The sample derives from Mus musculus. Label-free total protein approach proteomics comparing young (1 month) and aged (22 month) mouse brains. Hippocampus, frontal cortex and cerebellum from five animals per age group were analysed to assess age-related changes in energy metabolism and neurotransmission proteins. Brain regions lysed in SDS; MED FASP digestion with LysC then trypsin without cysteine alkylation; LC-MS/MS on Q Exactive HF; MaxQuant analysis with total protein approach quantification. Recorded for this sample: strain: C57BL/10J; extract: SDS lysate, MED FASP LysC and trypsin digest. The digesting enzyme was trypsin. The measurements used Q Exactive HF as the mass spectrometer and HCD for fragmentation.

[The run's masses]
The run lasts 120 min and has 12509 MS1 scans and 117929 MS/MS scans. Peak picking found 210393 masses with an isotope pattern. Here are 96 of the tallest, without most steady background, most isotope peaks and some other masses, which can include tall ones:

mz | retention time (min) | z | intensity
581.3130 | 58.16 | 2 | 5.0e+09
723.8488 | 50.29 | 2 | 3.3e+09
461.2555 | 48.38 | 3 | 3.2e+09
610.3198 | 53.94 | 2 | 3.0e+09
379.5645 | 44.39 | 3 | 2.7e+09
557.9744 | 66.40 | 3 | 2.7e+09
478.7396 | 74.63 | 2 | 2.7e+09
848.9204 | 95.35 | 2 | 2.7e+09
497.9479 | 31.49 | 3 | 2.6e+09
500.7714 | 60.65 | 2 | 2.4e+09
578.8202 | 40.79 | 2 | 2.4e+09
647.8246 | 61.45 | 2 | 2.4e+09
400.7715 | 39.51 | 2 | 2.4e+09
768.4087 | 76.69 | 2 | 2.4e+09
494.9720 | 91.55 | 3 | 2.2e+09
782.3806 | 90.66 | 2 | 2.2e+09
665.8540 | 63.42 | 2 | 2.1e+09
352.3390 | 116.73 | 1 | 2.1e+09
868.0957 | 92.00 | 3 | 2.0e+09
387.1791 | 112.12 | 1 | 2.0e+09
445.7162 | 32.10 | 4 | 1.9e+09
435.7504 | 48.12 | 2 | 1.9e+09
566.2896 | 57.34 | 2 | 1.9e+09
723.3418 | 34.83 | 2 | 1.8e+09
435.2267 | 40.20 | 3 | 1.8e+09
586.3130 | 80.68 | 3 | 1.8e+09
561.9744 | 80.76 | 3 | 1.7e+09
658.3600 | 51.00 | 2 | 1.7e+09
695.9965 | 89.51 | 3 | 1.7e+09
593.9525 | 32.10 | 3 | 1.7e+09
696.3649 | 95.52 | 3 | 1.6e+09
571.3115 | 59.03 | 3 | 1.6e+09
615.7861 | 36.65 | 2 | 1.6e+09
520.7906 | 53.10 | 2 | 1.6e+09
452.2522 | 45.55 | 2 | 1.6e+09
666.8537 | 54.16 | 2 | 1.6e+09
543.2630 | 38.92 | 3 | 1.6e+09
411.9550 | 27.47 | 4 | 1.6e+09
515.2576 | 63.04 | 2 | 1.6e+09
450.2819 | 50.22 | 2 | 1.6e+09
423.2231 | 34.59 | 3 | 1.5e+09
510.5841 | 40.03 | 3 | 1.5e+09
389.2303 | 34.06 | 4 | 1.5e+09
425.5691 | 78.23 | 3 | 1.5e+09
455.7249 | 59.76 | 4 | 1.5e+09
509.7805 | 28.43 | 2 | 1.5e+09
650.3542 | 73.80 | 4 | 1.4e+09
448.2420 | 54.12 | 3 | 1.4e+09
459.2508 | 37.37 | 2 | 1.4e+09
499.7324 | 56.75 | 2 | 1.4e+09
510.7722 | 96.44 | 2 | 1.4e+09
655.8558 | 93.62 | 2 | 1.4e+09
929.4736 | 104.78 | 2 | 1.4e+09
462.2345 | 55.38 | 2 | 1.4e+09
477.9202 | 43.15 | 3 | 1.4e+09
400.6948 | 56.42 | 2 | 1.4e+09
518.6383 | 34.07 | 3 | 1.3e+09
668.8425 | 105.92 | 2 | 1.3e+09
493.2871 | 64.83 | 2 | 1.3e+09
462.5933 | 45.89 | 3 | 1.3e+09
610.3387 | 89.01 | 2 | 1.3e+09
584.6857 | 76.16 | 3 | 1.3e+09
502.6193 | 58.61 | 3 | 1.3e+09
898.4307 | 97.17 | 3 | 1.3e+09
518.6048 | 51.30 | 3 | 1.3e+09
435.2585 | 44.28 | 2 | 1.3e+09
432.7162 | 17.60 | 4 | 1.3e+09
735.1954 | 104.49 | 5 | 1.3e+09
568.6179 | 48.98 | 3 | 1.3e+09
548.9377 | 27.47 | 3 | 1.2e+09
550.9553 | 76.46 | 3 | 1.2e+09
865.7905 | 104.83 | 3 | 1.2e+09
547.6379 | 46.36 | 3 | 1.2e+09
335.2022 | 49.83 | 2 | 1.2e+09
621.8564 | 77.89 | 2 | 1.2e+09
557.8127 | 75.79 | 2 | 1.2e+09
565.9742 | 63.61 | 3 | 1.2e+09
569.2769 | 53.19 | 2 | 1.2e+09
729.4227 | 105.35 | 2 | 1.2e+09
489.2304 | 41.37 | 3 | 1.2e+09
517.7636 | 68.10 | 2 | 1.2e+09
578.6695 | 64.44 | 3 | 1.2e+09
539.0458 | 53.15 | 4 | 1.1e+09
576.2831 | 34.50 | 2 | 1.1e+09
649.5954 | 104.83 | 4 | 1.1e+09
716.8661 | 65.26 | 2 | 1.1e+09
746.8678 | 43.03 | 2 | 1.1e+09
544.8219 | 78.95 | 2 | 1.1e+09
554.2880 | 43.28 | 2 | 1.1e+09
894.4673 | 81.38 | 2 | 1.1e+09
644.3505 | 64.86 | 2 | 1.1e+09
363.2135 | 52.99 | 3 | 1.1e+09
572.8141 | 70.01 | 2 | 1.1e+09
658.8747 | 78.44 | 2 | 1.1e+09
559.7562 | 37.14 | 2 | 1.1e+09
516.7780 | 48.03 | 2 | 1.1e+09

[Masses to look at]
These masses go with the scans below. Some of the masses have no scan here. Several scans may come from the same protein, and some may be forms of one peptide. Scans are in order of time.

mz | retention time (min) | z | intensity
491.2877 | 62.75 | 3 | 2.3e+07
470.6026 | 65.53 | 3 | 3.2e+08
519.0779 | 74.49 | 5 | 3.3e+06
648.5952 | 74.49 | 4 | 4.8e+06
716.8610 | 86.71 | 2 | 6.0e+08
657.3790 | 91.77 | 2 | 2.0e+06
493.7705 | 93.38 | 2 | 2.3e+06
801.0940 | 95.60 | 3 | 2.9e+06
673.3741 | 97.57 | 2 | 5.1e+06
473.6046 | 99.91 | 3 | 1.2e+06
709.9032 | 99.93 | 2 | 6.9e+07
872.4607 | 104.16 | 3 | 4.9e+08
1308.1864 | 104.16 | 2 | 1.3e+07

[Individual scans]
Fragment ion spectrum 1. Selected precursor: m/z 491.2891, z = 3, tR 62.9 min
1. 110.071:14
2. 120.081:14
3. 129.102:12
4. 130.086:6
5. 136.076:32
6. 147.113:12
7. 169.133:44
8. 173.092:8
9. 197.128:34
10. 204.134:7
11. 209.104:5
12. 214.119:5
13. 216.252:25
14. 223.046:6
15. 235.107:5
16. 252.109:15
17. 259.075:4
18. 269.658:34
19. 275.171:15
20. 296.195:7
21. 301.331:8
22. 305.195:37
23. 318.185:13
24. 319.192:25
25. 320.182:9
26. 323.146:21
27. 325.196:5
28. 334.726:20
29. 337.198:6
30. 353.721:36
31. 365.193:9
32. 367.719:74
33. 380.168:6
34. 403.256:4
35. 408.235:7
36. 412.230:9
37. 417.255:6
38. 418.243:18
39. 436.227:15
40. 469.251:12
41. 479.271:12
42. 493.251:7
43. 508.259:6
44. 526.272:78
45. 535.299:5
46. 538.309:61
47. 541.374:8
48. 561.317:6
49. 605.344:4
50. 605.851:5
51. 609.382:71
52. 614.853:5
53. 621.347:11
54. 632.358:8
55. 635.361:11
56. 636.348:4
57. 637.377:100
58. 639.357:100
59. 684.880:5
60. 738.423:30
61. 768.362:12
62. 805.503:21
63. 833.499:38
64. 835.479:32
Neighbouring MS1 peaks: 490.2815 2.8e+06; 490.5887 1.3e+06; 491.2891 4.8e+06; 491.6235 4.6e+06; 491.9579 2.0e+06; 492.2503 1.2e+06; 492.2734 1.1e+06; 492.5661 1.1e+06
Interpretation: PARVNVPVIGGHAGK
Estimated confidence: 0.99
Annotated peaks:
ion	m/z
Imm-H	110.071
y1-H2O	129.102
y1-NH3	130.086
y1	147.113
int. VP-CO	169.133
int. VP	197.128
y2	204.134
int. HA	209.104
int. VN	214.119
int. GGH	252.109
b5(2+)	269.658
y3	275.171
int. VPV	296.195
b6(2+)	319.192
y7(2+)	320.182
int. GGHA	323.146
b3	325.196
int. IGGH	365.193
b7(2+)	367.719
y4	412.230
b8(2+)	417.255
y9(2+)	418.243
y5	469.251
y6	526.272
b5	538.309
int. PVIGGH	561.317
a6	609.382
b6	637.377
y7	639.357
y8	738.423
a8	805.503
b8	833.499
y9	835.479

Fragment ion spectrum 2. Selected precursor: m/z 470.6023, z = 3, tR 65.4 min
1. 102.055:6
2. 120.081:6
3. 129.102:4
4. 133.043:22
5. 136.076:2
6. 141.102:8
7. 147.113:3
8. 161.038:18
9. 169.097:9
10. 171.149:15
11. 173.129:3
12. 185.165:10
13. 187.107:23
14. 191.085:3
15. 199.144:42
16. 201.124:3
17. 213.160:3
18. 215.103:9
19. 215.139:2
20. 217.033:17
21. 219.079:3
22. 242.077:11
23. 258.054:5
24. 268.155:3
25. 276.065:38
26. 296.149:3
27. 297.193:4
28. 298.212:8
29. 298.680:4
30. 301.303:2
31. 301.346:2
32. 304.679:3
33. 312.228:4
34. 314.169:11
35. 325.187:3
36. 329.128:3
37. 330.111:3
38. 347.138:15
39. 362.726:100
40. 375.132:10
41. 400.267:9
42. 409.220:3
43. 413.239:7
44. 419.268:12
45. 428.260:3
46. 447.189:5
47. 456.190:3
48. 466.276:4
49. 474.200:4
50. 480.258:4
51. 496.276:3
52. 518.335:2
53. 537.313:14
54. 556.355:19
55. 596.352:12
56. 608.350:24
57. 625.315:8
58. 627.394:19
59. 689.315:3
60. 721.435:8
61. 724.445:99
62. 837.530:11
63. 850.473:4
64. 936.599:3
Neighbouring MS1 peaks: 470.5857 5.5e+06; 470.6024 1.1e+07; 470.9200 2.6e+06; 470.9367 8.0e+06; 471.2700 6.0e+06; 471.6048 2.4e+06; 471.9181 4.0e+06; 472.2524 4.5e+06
Interpretation: GCDVVVIPAGVPRK
Estimated confidence: 0.99
Annotated peaks:
ion	m/z
y1-H2O	129.102
a2	133.043
int. PA-CO	141.102
y1	147.113
b2	161.038
int. PA	169.097
int. VV-CO	171.149
int. VI-CO	185.165
int. DV-CO	187.107
int. VV	199.144
int. VI	213.160
int. DV	215.103
b3-H2O	258.054
b3	276.065
int. VVV	298.212
int. VVI	312.228
int. DVV	314.169
int. PAGV	325.187
a4	347.138
y7(2+)	362.726
b4	375.132
y3	400.267
int. DVVV	413.239
y8(2+)	419.268
b5-H2O	456.190
b5	474.200
y10(2+)	518.335
y5	556.355
y6	627.394
y7	724.445
y8	837.530
y9	936.599

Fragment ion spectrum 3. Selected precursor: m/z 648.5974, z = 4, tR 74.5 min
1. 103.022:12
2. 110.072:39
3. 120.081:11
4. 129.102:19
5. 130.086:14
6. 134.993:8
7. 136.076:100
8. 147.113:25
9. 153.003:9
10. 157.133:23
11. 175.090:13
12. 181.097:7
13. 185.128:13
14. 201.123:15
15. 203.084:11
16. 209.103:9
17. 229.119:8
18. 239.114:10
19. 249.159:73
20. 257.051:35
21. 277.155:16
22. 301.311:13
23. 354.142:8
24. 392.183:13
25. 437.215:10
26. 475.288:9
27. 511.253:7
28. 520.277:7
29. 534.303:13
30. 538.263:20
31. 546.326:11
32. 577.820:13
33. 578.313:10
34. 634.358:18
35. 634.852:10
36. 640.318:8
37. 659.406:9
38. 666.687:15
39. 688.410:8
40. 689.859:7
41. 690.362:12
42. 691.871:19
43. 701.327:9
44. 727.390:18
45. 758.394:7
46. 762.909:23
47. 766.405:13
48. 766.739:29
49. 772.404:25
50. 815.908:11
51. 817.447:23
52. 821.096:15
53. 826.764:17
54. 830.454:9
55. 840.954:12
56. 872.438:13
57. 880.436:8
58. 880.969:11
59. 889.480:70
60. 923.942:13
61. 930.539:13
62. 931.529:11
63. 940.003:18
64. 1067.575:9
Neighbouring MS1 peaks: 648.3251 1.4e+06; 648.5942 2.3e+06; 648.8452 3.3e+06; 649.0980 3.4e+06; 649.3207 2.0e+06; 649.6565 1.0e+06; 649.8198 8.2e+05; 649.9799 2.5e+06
Interpretation: LYDIAHTPGVAADLSHIETRANVK
Estimated confidence: 0.99
Annotated peaks:
ion	m/z
Imm-H	110.072
y1-H2O	129.102
y1-NH3	130.086
Imm-Y	136.076
y1	147.113
int. IA-CO	157.133
int. IA	185.128
int. LS	201.123
int. AH	209.103
int. DI	229.119
int. HT	239.114
a2	249.159
b2	277.155
b3	392.183
int. DIAH	437.215
int. PGVAAD	511.253
y9(2+)	534.303
y10(2+)	577.820
y11(2+)	634.358
y6	688.410
y12(2+)	691.871
y13(2+)	727.390
y14(2+)	762.909
y22(3+)	772.404
y7	817.447
y23(3+)	826.764
y16(2+)	840.954
y17-NH3(2+)	880.969
y17(2+)	889.480
y8	930.539
y18(2+)	940.003

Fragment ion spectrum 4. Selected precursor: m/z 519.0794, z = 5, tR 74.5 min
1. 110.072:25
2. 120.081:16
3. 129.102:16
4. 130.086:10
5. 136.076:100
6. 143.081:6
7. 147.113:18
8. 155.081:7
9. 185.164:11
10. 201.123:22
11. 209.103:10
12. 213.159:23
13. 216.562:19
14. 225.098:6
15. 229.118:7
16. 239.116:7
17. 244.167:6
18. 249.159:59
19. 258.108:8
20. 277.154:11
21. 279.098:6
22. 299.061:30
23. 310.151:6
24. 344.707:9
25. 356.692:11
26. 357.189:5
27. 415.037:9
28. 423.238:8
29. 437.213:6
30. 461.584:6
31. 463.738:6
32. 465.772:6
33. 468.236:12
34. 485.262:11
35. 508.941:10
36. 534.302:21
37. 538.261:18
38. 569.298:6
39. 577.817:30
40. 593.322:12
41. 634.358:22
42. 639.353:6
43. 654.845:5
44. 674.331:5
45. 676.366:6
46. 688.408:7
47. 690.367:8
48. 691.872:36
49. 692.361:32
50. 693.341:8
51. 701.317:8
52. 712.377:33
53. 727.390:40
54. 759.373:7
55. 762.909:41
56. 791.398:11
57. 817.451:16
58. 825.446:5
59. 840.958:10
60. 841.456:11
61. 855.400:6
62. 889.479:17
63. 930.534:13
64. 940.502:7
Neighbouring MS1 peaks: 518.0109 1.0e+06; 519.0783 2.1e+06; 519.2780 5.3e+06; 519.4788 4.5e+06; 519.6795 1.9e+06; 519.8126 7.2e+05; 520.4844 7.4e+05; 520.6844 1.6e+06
The same neutral mass as scan 3, at another charge and at about the same time. Shared peaks include that scan's y9(2+), y10(2+), y11(2+), y12(2+), y13(2+), y14(2+), y16(2+) and y17(2+).
Interpretation: LYDIAHTPGVAADLSHIETRANVK
Estimated confidence: 0.99
Annotated peaks:
ion	m/z
Imm-H	110.072
y1-H2O	129.102
y1-NH3	130.086
Imm-Y	136.076
int. AA	143.081
y1	147.113
int. PG	155.081
int. LS	201.123
int. AH	209.103
int. SH	225.098
int. DI	229.118
int. HT	239.116
a2	249.159
int. AAD	258.108
b2	277.154
int. YD	279.098
int. AHT	310.151
y6(2+)	344.707
y11(3+)	423.238
int. DIAH	437.213
y12(3+)	461.584
y8(2+)	465.772
y13(3+)	485.262
y14(3+)	508.941
y9(2+)	534.302
y10-NH3(2+)	569.298
y10(2+)	577.817
y17(3+)	593.322
y11(2+)	634.358
y6	688.408
y12(2+)	691.872
y13(2+)	727.390
y14(2+)	762.909
y7	817.451
y16(2+)	840.958
y16(2+) 13C	841.456
y17(2+)	889.479
y8	930.534

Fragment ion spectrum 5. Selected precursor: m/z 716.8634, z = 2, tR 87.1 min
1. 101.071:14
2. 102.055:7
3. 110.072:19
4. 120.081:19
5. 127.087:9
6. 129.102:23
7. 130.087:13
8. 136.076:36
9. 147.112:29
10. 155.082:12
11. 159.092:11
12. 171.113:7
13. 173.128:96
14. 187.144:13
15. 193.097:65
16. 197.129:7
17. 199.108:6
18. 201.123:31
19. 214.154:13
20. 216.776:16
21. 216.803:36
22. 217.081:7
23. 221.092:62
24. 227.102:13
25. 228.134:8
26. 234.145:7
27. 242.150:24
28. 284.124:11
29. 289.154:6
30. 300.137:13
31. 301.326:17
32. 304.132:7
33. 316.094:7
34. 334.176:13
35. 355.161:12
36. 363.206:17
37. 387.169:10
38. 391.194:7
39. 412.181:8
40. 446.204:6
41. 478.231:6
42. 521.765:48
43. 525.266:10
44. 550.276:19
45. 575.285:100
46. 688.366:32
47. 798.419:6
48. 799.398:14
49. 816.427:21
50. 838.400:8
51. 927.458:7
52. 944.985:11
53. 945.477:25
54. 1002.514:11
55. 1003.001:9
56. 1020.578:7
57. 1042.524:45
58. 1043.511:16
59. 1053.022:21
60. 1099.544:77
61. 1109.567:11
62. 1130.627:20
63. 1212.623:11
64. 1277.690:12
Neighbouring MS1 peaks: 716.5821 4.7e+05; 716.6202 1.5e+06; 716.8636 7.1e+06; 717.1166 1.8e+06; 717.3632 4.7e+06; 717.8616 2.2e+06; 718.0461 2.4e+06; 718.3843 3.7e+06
Interpretation: GYLGPEQLPDCLK
Estimated confidence: 0.99
Annotated peaks:
ion	m/z
Imm-Q	101.071
Imm-E	102.055
int. GP-CO	127.087
y1-H2O	129.102
y1-NH3	130.087
Imm-Y	136.076
y1	147.112
int. GP	155.082
int. LG	171.113
a2	193.097
int. PE-CO	199.108
int. QL-CO	214.154
b2	221.092
int. PE	227.102
int. QL	242.150
int. GPE	284.124
int. PDC	316.094
b3	334.176
int. PEQ	355.161
y3	363.206
b4	391.194
int. GPEQ	412.181
y4	478.231
y9(2+)	521.765
y10(2+)	550.276
y5	575.285
y6	688.366
y7-H2O	798.419
y7-NH3	799.398
y7	816.427
y8-H2O	927.458
y8	945.477
y9	1042.524
y10	1099.544
y11	1212.623

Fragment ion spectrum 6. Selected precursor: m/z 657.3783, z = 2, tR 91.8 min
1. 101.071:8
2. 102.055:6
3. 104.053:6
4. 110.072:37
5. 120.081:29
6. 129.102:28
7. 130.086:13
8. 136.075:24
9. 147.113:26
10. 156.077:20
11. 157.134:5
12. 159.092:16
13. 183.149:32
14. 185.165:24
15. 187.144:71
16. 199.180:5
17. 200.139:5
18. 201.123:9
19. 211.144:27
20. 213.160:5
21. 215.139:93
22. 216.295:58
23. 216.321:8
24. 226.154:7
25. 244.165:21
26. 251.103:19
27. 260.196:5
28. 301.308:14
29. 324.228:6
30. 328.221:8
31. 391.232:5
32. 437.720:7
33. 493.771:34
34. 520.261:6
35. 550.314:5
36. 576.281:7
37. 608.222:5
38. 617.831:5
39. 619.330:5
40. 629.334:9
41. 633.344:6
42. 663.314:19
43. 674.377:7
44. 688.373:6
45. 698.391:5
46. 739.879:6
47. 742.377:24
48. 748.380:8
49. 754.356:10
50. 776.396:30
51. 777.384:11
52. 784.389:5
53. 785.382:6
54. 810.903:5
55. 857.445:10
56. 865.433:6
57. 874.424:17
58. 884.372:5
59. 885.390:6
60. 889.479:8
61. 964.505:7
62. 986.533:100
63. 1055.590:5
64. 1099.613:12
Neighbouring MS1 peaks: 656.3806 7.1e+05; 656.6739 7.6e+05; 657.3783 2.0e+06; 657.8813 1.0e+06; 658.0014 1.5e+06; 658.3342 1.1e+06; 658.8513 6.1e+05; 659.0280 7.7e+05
Interpretation: TIIPLISQCTPK
Estimated confidence: 0.99
Annotated peaks:
ion	m/z
Imm-Q	101.071
y1-H2O	129.102
y1-NH3	130.086
y1	147.113
int. IP-CO	183.149
a2	187.144
int. IS	201.123
int. IP	211.144
b2	215.139
y2-H2O	226.154
y2	244.165
int. IIP	324.228
b3	328.221
y9(2+)	493.771
y10(2+)	550.314
y5	576.281
y6	663.314
y7	776.396
y8	889.479
y9	986.533
y10	1099.613

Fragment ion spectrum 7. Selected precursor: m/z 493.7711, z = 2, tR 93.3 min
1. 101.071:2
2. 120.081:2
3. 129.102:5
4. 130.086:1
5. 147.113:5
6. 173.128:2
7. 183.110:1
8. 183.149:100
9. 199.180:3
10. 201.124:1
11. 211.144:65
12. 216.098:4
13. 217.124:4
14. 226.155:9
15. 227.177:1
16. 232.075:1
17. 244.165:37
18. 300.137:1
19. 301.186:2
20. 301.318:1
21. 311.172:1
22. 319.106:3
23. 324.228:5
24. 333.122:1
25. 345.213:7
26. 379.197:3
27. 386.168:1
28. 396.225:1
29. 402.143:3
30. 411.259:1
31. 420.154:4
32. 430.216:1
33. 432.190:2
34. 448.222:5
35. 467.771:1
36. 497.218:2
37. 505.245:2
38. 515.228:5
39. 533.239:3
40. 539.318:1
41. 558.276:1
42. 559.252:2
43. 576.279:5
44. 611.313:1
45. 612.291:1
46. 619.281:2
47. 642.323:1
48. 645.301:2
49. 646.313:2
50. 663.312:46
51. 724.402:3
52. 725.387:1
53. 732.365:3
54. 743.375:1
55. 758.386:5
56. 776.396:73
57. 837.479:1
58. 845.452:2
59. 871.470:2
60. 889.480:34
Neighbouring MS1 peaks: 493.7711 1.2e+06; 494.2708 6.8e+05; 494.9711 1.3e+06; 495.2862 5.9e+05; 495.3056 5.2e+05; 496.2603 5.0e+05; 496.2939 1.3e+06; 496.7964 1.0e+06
Against scan 6, this peptide measures about 327.21 Da lighter. The peaks in common include that scan's y1, y2, y5, y6, y7 and y8.
Interpretation: PLISQCTPK
Estimated confidence: 0.99
Annotated peaks:
ion	m/z
Imm-Q	101.071
y1-H2O	129.102
y1-NH3	130.086
y1	147.113
int. IS-CO	173.128
a2	183.149
int. LI-CO	199.180
int. IS	201.124
b2	211.144
int. SQ	216.098
y2-H2O	226.155
int. LI	227.177
int. QC	232.075
y2	244.165
int. SQC	319.106
b3	324.228
int. QCT	333.122
y3	345.213
b4	411.259
int. SQCT	420.154
y4-H2O	430.216
int. ISQC	432.190
y4	448.222
b5	539.318
y5-NH3	559.252
y5	576.279
b6	642.323
y6-H2O	645.301
y6	663.312
b7	743.375
y7-H2O	758.386
y7	776.396
y8-H2O	871.470
y8	889.480

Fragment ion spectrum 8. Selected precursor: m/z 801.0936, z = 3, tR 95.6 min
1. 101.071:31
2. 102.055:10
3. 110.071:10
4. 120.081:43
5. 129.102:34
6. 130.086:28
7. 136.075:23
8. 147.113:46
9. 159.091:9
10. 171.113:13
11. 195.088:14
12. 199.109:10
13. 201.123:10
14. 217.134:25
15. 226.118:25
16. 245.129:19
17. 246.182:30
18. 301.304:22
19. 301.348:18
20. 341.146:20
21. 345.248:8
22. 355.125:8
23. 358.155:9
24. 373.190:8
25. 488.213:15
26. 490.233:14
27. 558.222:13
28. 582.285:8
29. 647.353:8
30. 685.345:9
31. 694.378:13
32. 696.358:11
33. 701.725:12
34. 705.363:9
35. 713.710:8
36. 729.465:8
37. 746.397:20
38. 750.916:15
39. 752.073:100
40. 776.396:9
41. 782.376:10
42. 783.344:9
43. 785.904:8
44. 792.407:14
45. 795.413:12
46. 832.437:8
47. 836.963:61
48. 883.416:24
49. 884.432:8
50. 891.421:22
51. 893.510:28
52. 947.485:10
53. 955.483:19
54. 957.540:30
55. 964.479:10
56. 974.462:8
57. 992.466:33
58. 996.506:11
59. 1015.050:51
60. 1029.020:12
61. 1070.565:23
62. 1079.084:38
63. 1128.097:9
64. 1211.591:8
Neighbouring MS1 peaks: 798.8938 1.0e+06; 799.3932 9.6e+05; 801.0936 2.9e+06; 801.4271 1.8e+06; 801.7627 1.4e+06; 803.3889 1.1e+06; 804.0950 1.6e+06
Interpretation: FPQDQLATLTGRIQEAGTEVVK
Estimated confidence: 0.99
Annotated peaks:
ion	m/z
Imm-Q	101.071
Imm-E	102.055
Imm-F	120.081
y1-H2O	129.102
y1-NH3	130.086
y1	147.113
a2	217.134
int. PQ	226.118
b2	245.129
y2	246.182
int. PQD	341.146
y3	345.248
b3	373.190
b4	488.213
int. PQDQL	582.285
y13(2+)	694.378
y14(2+)	750.916
y21(3+)	752.073
b7-H2O	782.376
p-NH3(3+)	795.413
y8	832.437
y16(2+)	836.963
b8-H2O	883.416
b8-NH3	884.432
y17(2+)	893.510
b18-H2O(2+)	955.483
y18(2+)	957.540
b18(2+)	964.479
b9-H2O	996.506
y19(2+)	1015.050
b19(2+)	1029.020
y20-NH3(2+)	1070.565
y20(2+)	1079.084
b21(2+)	1128.097

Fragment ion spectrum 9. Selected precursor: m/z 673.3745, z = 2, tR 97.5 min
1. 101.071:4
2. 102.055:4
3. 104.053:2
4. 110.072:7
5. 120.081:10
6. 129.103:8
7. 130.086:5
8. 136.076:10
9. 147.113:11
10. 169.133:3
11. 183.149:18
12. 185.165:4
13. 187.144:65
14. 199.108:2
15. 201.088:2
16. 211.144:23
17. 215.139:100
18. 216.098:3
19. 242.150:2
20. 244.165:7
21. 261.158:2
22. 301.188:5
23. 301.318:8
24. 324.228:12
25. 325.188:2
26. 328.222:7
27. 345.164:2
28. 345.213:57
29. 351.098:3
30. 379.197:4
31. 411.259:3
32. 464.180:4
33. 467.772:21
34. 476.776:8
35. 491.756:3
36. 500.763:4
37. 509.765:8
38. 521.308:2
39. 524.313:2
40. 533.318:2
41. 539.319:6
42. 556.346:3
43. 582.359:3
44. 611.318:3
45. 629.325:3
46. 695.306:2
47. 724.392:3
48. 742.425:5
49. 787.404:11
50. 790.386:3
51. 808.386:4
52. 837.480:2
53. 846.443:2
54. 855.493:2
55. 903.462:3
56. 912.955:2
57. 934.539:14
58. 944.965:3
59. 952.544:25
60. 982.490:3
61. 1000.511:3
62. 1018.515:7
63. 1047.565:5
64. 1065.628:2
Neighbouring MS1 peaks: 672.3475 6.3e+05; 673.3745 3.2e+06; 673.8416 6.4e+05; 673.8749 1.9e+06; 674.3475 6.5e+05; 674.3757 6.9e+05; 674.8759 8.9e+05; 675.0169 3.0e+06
Against scan 6, the neutral mass is about 31.99 Da heavier. Shared peaks include scan 6's b2, b3, y1 and y2. Shifted by that mass, divided by the ion's charge: scan 6's y6 to 695.306, y7 to 808.386, y9 to 1018.515, y9(2+) to 509.765.
Interpretation: TIIPLISQC[Dioxidation]TPK
Estimated confidence: 0.85
Annotated peaks:
ion	m/z
Imm-Q	101.071
y1-H2O	129.103
y1-NH3	130.086
y1	147.113
int. IP-CO	183.149
a2	187.144
int. TP	199.108
int. IP	211.144
b2	215.139
int. SQ	216.098
y2	244.165
int. IIP	324.228
b3	328.222
y3	345.213
int. SQC[Dioxidation]	351.098
int. PLIS	411.259
int. ISQC[Dioxidation]	464.180
y9-H2O(2+)	500.763
y9(2+)	509.765
int. PLISQ	539.319
y6	695.306
y7	808.386
y8-H2O	903.462
y9-H2O	1000.511
y9	1018.515

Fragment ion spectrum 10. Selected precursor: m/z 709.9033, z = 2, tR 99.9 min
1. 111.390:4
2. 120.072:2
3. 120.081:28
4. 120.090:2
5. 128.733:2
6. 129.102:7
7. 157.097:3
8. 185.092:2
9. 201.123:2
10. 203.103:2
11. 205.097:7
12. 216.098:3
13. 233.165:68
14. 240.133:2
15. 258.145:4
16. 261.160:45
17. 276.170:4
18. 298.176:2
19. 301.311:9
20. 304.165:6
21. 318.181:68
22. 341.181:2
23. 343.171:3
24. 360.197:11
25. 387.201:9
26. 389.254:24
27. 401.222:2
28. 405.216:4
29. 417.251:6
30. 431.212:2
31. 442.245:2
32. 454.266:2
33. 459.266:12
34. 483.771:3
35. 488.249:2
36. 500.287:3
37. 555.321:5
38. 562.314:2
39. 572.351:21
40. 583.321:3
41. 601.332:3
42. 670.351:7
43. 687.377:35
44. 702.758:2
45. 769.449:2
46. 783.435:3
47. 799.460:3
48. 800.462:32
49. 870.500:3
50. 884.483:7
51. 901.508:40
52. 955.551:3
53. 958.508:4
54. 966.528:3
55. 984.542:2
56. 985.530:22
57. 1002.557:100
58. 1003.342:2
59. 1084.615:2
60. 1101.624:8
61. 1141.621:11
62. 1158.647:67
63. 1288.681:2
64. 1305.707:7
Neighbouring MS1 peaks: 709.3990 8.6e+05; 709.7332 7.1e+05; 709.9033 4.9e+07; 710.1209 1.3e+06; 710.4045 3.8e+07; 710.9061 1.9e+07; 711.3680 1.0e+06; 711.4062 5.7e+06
Interpretation: IFGVTTLDIVRAN
Estimated confidence: 0.99
Annotated peaks:
ion	m/z
Imm-F	120.081
int. GV-CO	129.102
int. GV	157.097
int. TT-H2O	185.092
int. VT	201.123
int. TT	203.103
int. FG	205.097
a2	233.165
int. GVT-H2O	240.133
int. GVT	258.145
b2	261.160
int. FGV	304.165
b3	318.181
y3-NH3	343.171
y3	360.197
a4	389.254
int. FGVT	405.216
b4	417.251
int. TTLD	431.212
y4-NH3	442.245
y4	459.266
b5-H2O	500.287
y5-NH3	555.321
y5	572.351
b6-H2O	601.332
y6-NH3	670.351
y6	687.377
y7-NH3	783.435
y7	800.462
y8-NH3	884.483
y8	901.508
y9-H2O	984.542
y9-NH3	985.530
y9	1002.557
y10	1101.624
y11-NH3	1141.621
y11	1158.647
y12-NH3	1288.681
y12	1305.707

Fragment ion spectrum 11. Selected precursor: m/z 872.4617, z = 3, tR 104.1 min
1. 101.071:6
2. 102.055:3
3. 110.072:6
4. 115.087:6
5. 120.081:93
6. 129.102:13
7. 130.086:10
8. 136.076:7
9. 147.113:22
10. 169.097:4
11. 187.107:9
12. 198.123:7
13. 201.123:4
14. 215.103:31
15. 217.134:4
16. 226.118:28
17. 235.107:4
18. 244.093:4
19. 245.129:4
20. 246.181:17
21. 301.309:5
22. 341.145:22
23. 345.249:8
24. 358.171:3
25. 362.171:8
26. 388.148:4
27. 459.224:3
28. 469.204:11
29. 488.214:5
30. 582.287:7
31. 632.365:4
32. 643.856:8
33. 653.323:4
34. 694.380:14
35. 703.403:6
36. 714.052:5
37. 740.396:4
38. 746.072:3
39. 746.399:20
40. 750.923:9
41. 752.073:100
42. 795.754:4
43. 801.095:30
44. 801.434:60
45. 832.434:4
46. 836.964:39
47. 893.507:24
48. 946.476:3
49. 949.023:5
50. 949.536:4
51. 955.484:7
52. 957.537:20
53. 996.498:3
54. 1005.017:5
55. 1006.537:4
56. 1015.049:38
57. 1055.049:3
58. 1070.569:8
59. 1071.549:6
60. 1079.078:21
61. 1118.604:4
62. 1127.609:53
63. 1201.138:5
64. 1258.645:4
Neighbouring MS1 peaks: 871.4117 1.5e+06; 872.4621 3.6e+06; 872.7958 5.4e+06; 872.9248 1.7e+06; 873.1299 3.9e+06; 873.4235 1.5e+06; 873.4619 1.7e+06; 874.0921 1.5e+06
Against scan 8, the neutral mass is about 214.10 Da heavier. Shared peaks include scan 8's y13(2+), y14(2+), y16(2+), y17(2+), y18(2+), y19(2+), y20(2+) and y21(3+). Shifted by that mass, divided by the ion's charge: that scan's b2 to 459.224 (b4 here), b18(2+) to 1071.549 (b20(2+) here).
Interpretation: VDFPQDQLATLTGRIQEAGTEVVK
Estimated confidence: 0.99
Annotated peaks:
ion	m/z
Imm-Q	101.071
Imm-E	102.055
Imm-F	120.081
y1-H2O	129.102
y1-NH3	130.086
y1	147.113
a2	187.107
int. PQ-CO	198.123
b2	215.103
int. FP-CO	217.134
int. PQ	226.118
int. QD	244.093
int. FP	245.129
y2	246.181
int. PQD	341.145
y3	345.249
b3	362.171
b4	459.224
int. PQDQ	469.204
int. DFPQ	488.214
int. PQDQL	582.287
y6	632.365
y12(2+)	643.856
int. PQDQLA	653.323
y13(2+)	694.380
y7	703.403
y14(2+)	750.923
y21(3+)	752.073
y22(3+)	801.095
y22(3+) 13C	801.434
y8	832.434
y16(2+)	836.964
y17(2+)	893.507
y18-NH3(2+)	949.023
y18(2+)	957.537
y19-NH3(2+)	1006.537
y19(2+)	1015.049
y20-NH3(2+)	1070.569
b20(2+)	1071.549
y20(2+)	1079.078
y21-H2O(2+)	1118.604
y21(2+)	1127.609
y22(2+)	1201.138
y23(2+)	1258.645

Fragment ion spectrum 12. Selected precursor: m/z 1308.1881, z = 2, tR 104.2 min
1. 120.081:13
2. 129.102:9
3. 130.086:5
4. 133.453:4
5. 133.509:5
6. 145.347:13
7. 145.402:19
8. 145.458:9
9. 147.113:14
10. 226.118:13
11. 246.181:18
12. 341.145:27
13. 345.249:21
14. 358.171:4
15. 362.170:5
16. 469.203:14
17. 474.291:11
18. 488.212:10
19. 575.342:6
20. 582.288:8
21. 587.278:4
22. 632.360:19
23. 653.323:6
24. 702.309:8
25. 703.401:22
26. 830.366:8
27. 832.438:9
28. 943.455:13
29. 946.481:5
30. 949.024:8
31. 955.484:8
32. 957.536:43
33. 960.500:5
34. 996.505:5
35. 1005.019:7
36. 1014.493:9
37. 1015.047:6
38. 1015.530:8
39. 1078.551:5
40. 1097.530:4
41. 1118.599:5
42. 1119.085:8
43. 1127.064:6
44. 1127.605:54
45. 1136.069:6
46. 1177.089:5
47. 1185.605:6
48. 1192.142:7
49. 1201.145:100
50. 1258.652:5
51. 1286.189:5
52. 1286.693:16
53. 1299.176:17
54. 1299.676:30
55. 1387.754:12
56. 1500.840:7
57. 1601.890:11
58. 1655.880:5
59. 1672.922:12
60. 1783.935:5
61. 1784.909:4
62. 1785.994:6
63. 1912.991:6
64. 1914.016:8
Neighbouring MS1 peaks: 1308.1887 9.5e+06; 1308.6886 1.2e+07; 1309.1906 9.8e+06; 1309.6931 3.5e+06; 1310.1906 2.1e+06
Same neutral mass as scan 11, at another charge and at about the same time. Shared peaks include scan 11's y6, y7, y8, y18(2+), y19(2+), y21(2+), y22(2+) and y23(2+).
Interpretation: VDFPQDQLATLTGRIQEAGTEVVK
Estimated confidence: 0.99
Annotated peaks:
ion	m/z
Imm-F	120.081
y1-H2O	129.102
y1-NH3	130.086
y1	147.113
int. PQ	226.118
y2	246.181
int. PQD	341.145
y3	345.249
b3	362.170
int. PQDQ	469.203
y4	474.291
int. DFPQ	488.212
y5	575.342
int. PQDQL	582.288
b5	587.278
y6	632.360
int. PQDQLA	653.323
b6	702.309
y7	703.401
b7	830.366
y8	832.438
b8	943.455
y18-NH3(2+)	949.024
y18(2+)	957.536
y9	960.500
b9	1014.493
y19(2+)	1015.047
b10-H2O	1097.530
y21-H2O(2+)	1118.599
y21-NH3(2+)	1119.085
b21-H2O(2+)	1127.064
y21(2+)	1127.605
b21(2+)	1136.069
b22-NH3(2+)	1177.089
b22(2+)	1185.605
y22-H2O(2+)	1192.142
y22(2+)	1201.145
y23(2+)	1258.652
y12	1286.693
p-H2O(2+)	1299.176
p-NH3(2+)	1299.676
y13	1387.754
y14	1500.840
y15	1601.890
b15	1655.880
y16	1672.922
b16	1783.935
y17	1785.994
b17	1912.991

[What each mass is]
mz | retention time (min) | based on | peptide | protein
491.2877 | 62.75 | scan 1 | PARVNVPVIGGHAGK | Mdh2
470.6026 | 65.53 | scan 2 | GCDVVVIPAGVPRK | Mdh2
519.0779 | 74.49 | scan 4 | LYDIAHTPGVAADLSHIETRANVK | Mdh2
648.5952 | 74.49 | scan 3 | LYDIAHTPGVAADLSHIETRANVK | Mdh2
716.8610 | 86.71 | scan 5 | GYLGPEQLPDCLK | Mdh2
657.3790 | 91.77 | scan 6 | TIIPLISQCTPK | Mdh2
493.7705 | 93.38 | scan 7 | PLISQCTPK | Mdh2
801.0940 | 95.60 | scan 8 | FPQDQLATLTGRIQEAGTEVVK | Mdh2
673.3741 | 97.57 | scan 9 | TIIPLISQC[Dioxidation]TPK | Mdh2
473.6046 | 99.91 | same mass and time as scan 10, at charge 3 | IFGVTTLDIVRAN | Mdh2
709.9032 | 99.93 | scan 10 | IFGVTTLDIVRAN | Mdh2
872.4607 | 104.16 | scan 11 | VDFPQDQLATLTGRIQEAGTEVVK | Mdh2
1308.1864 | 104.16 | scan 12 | VDFPQDQLATLTGRIQEAGTEVVK | Mdh2

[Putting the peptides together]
- Scans 1, 2, 3, 4, 5, 6, 7, 8, 9, 10, 11 and 12: 9 peptides of Malate dehydrogenase, mitochondrial (Mdh2, P08249). These scans cover residues 55-105, 166-178 and 189-239 of its 338 residues.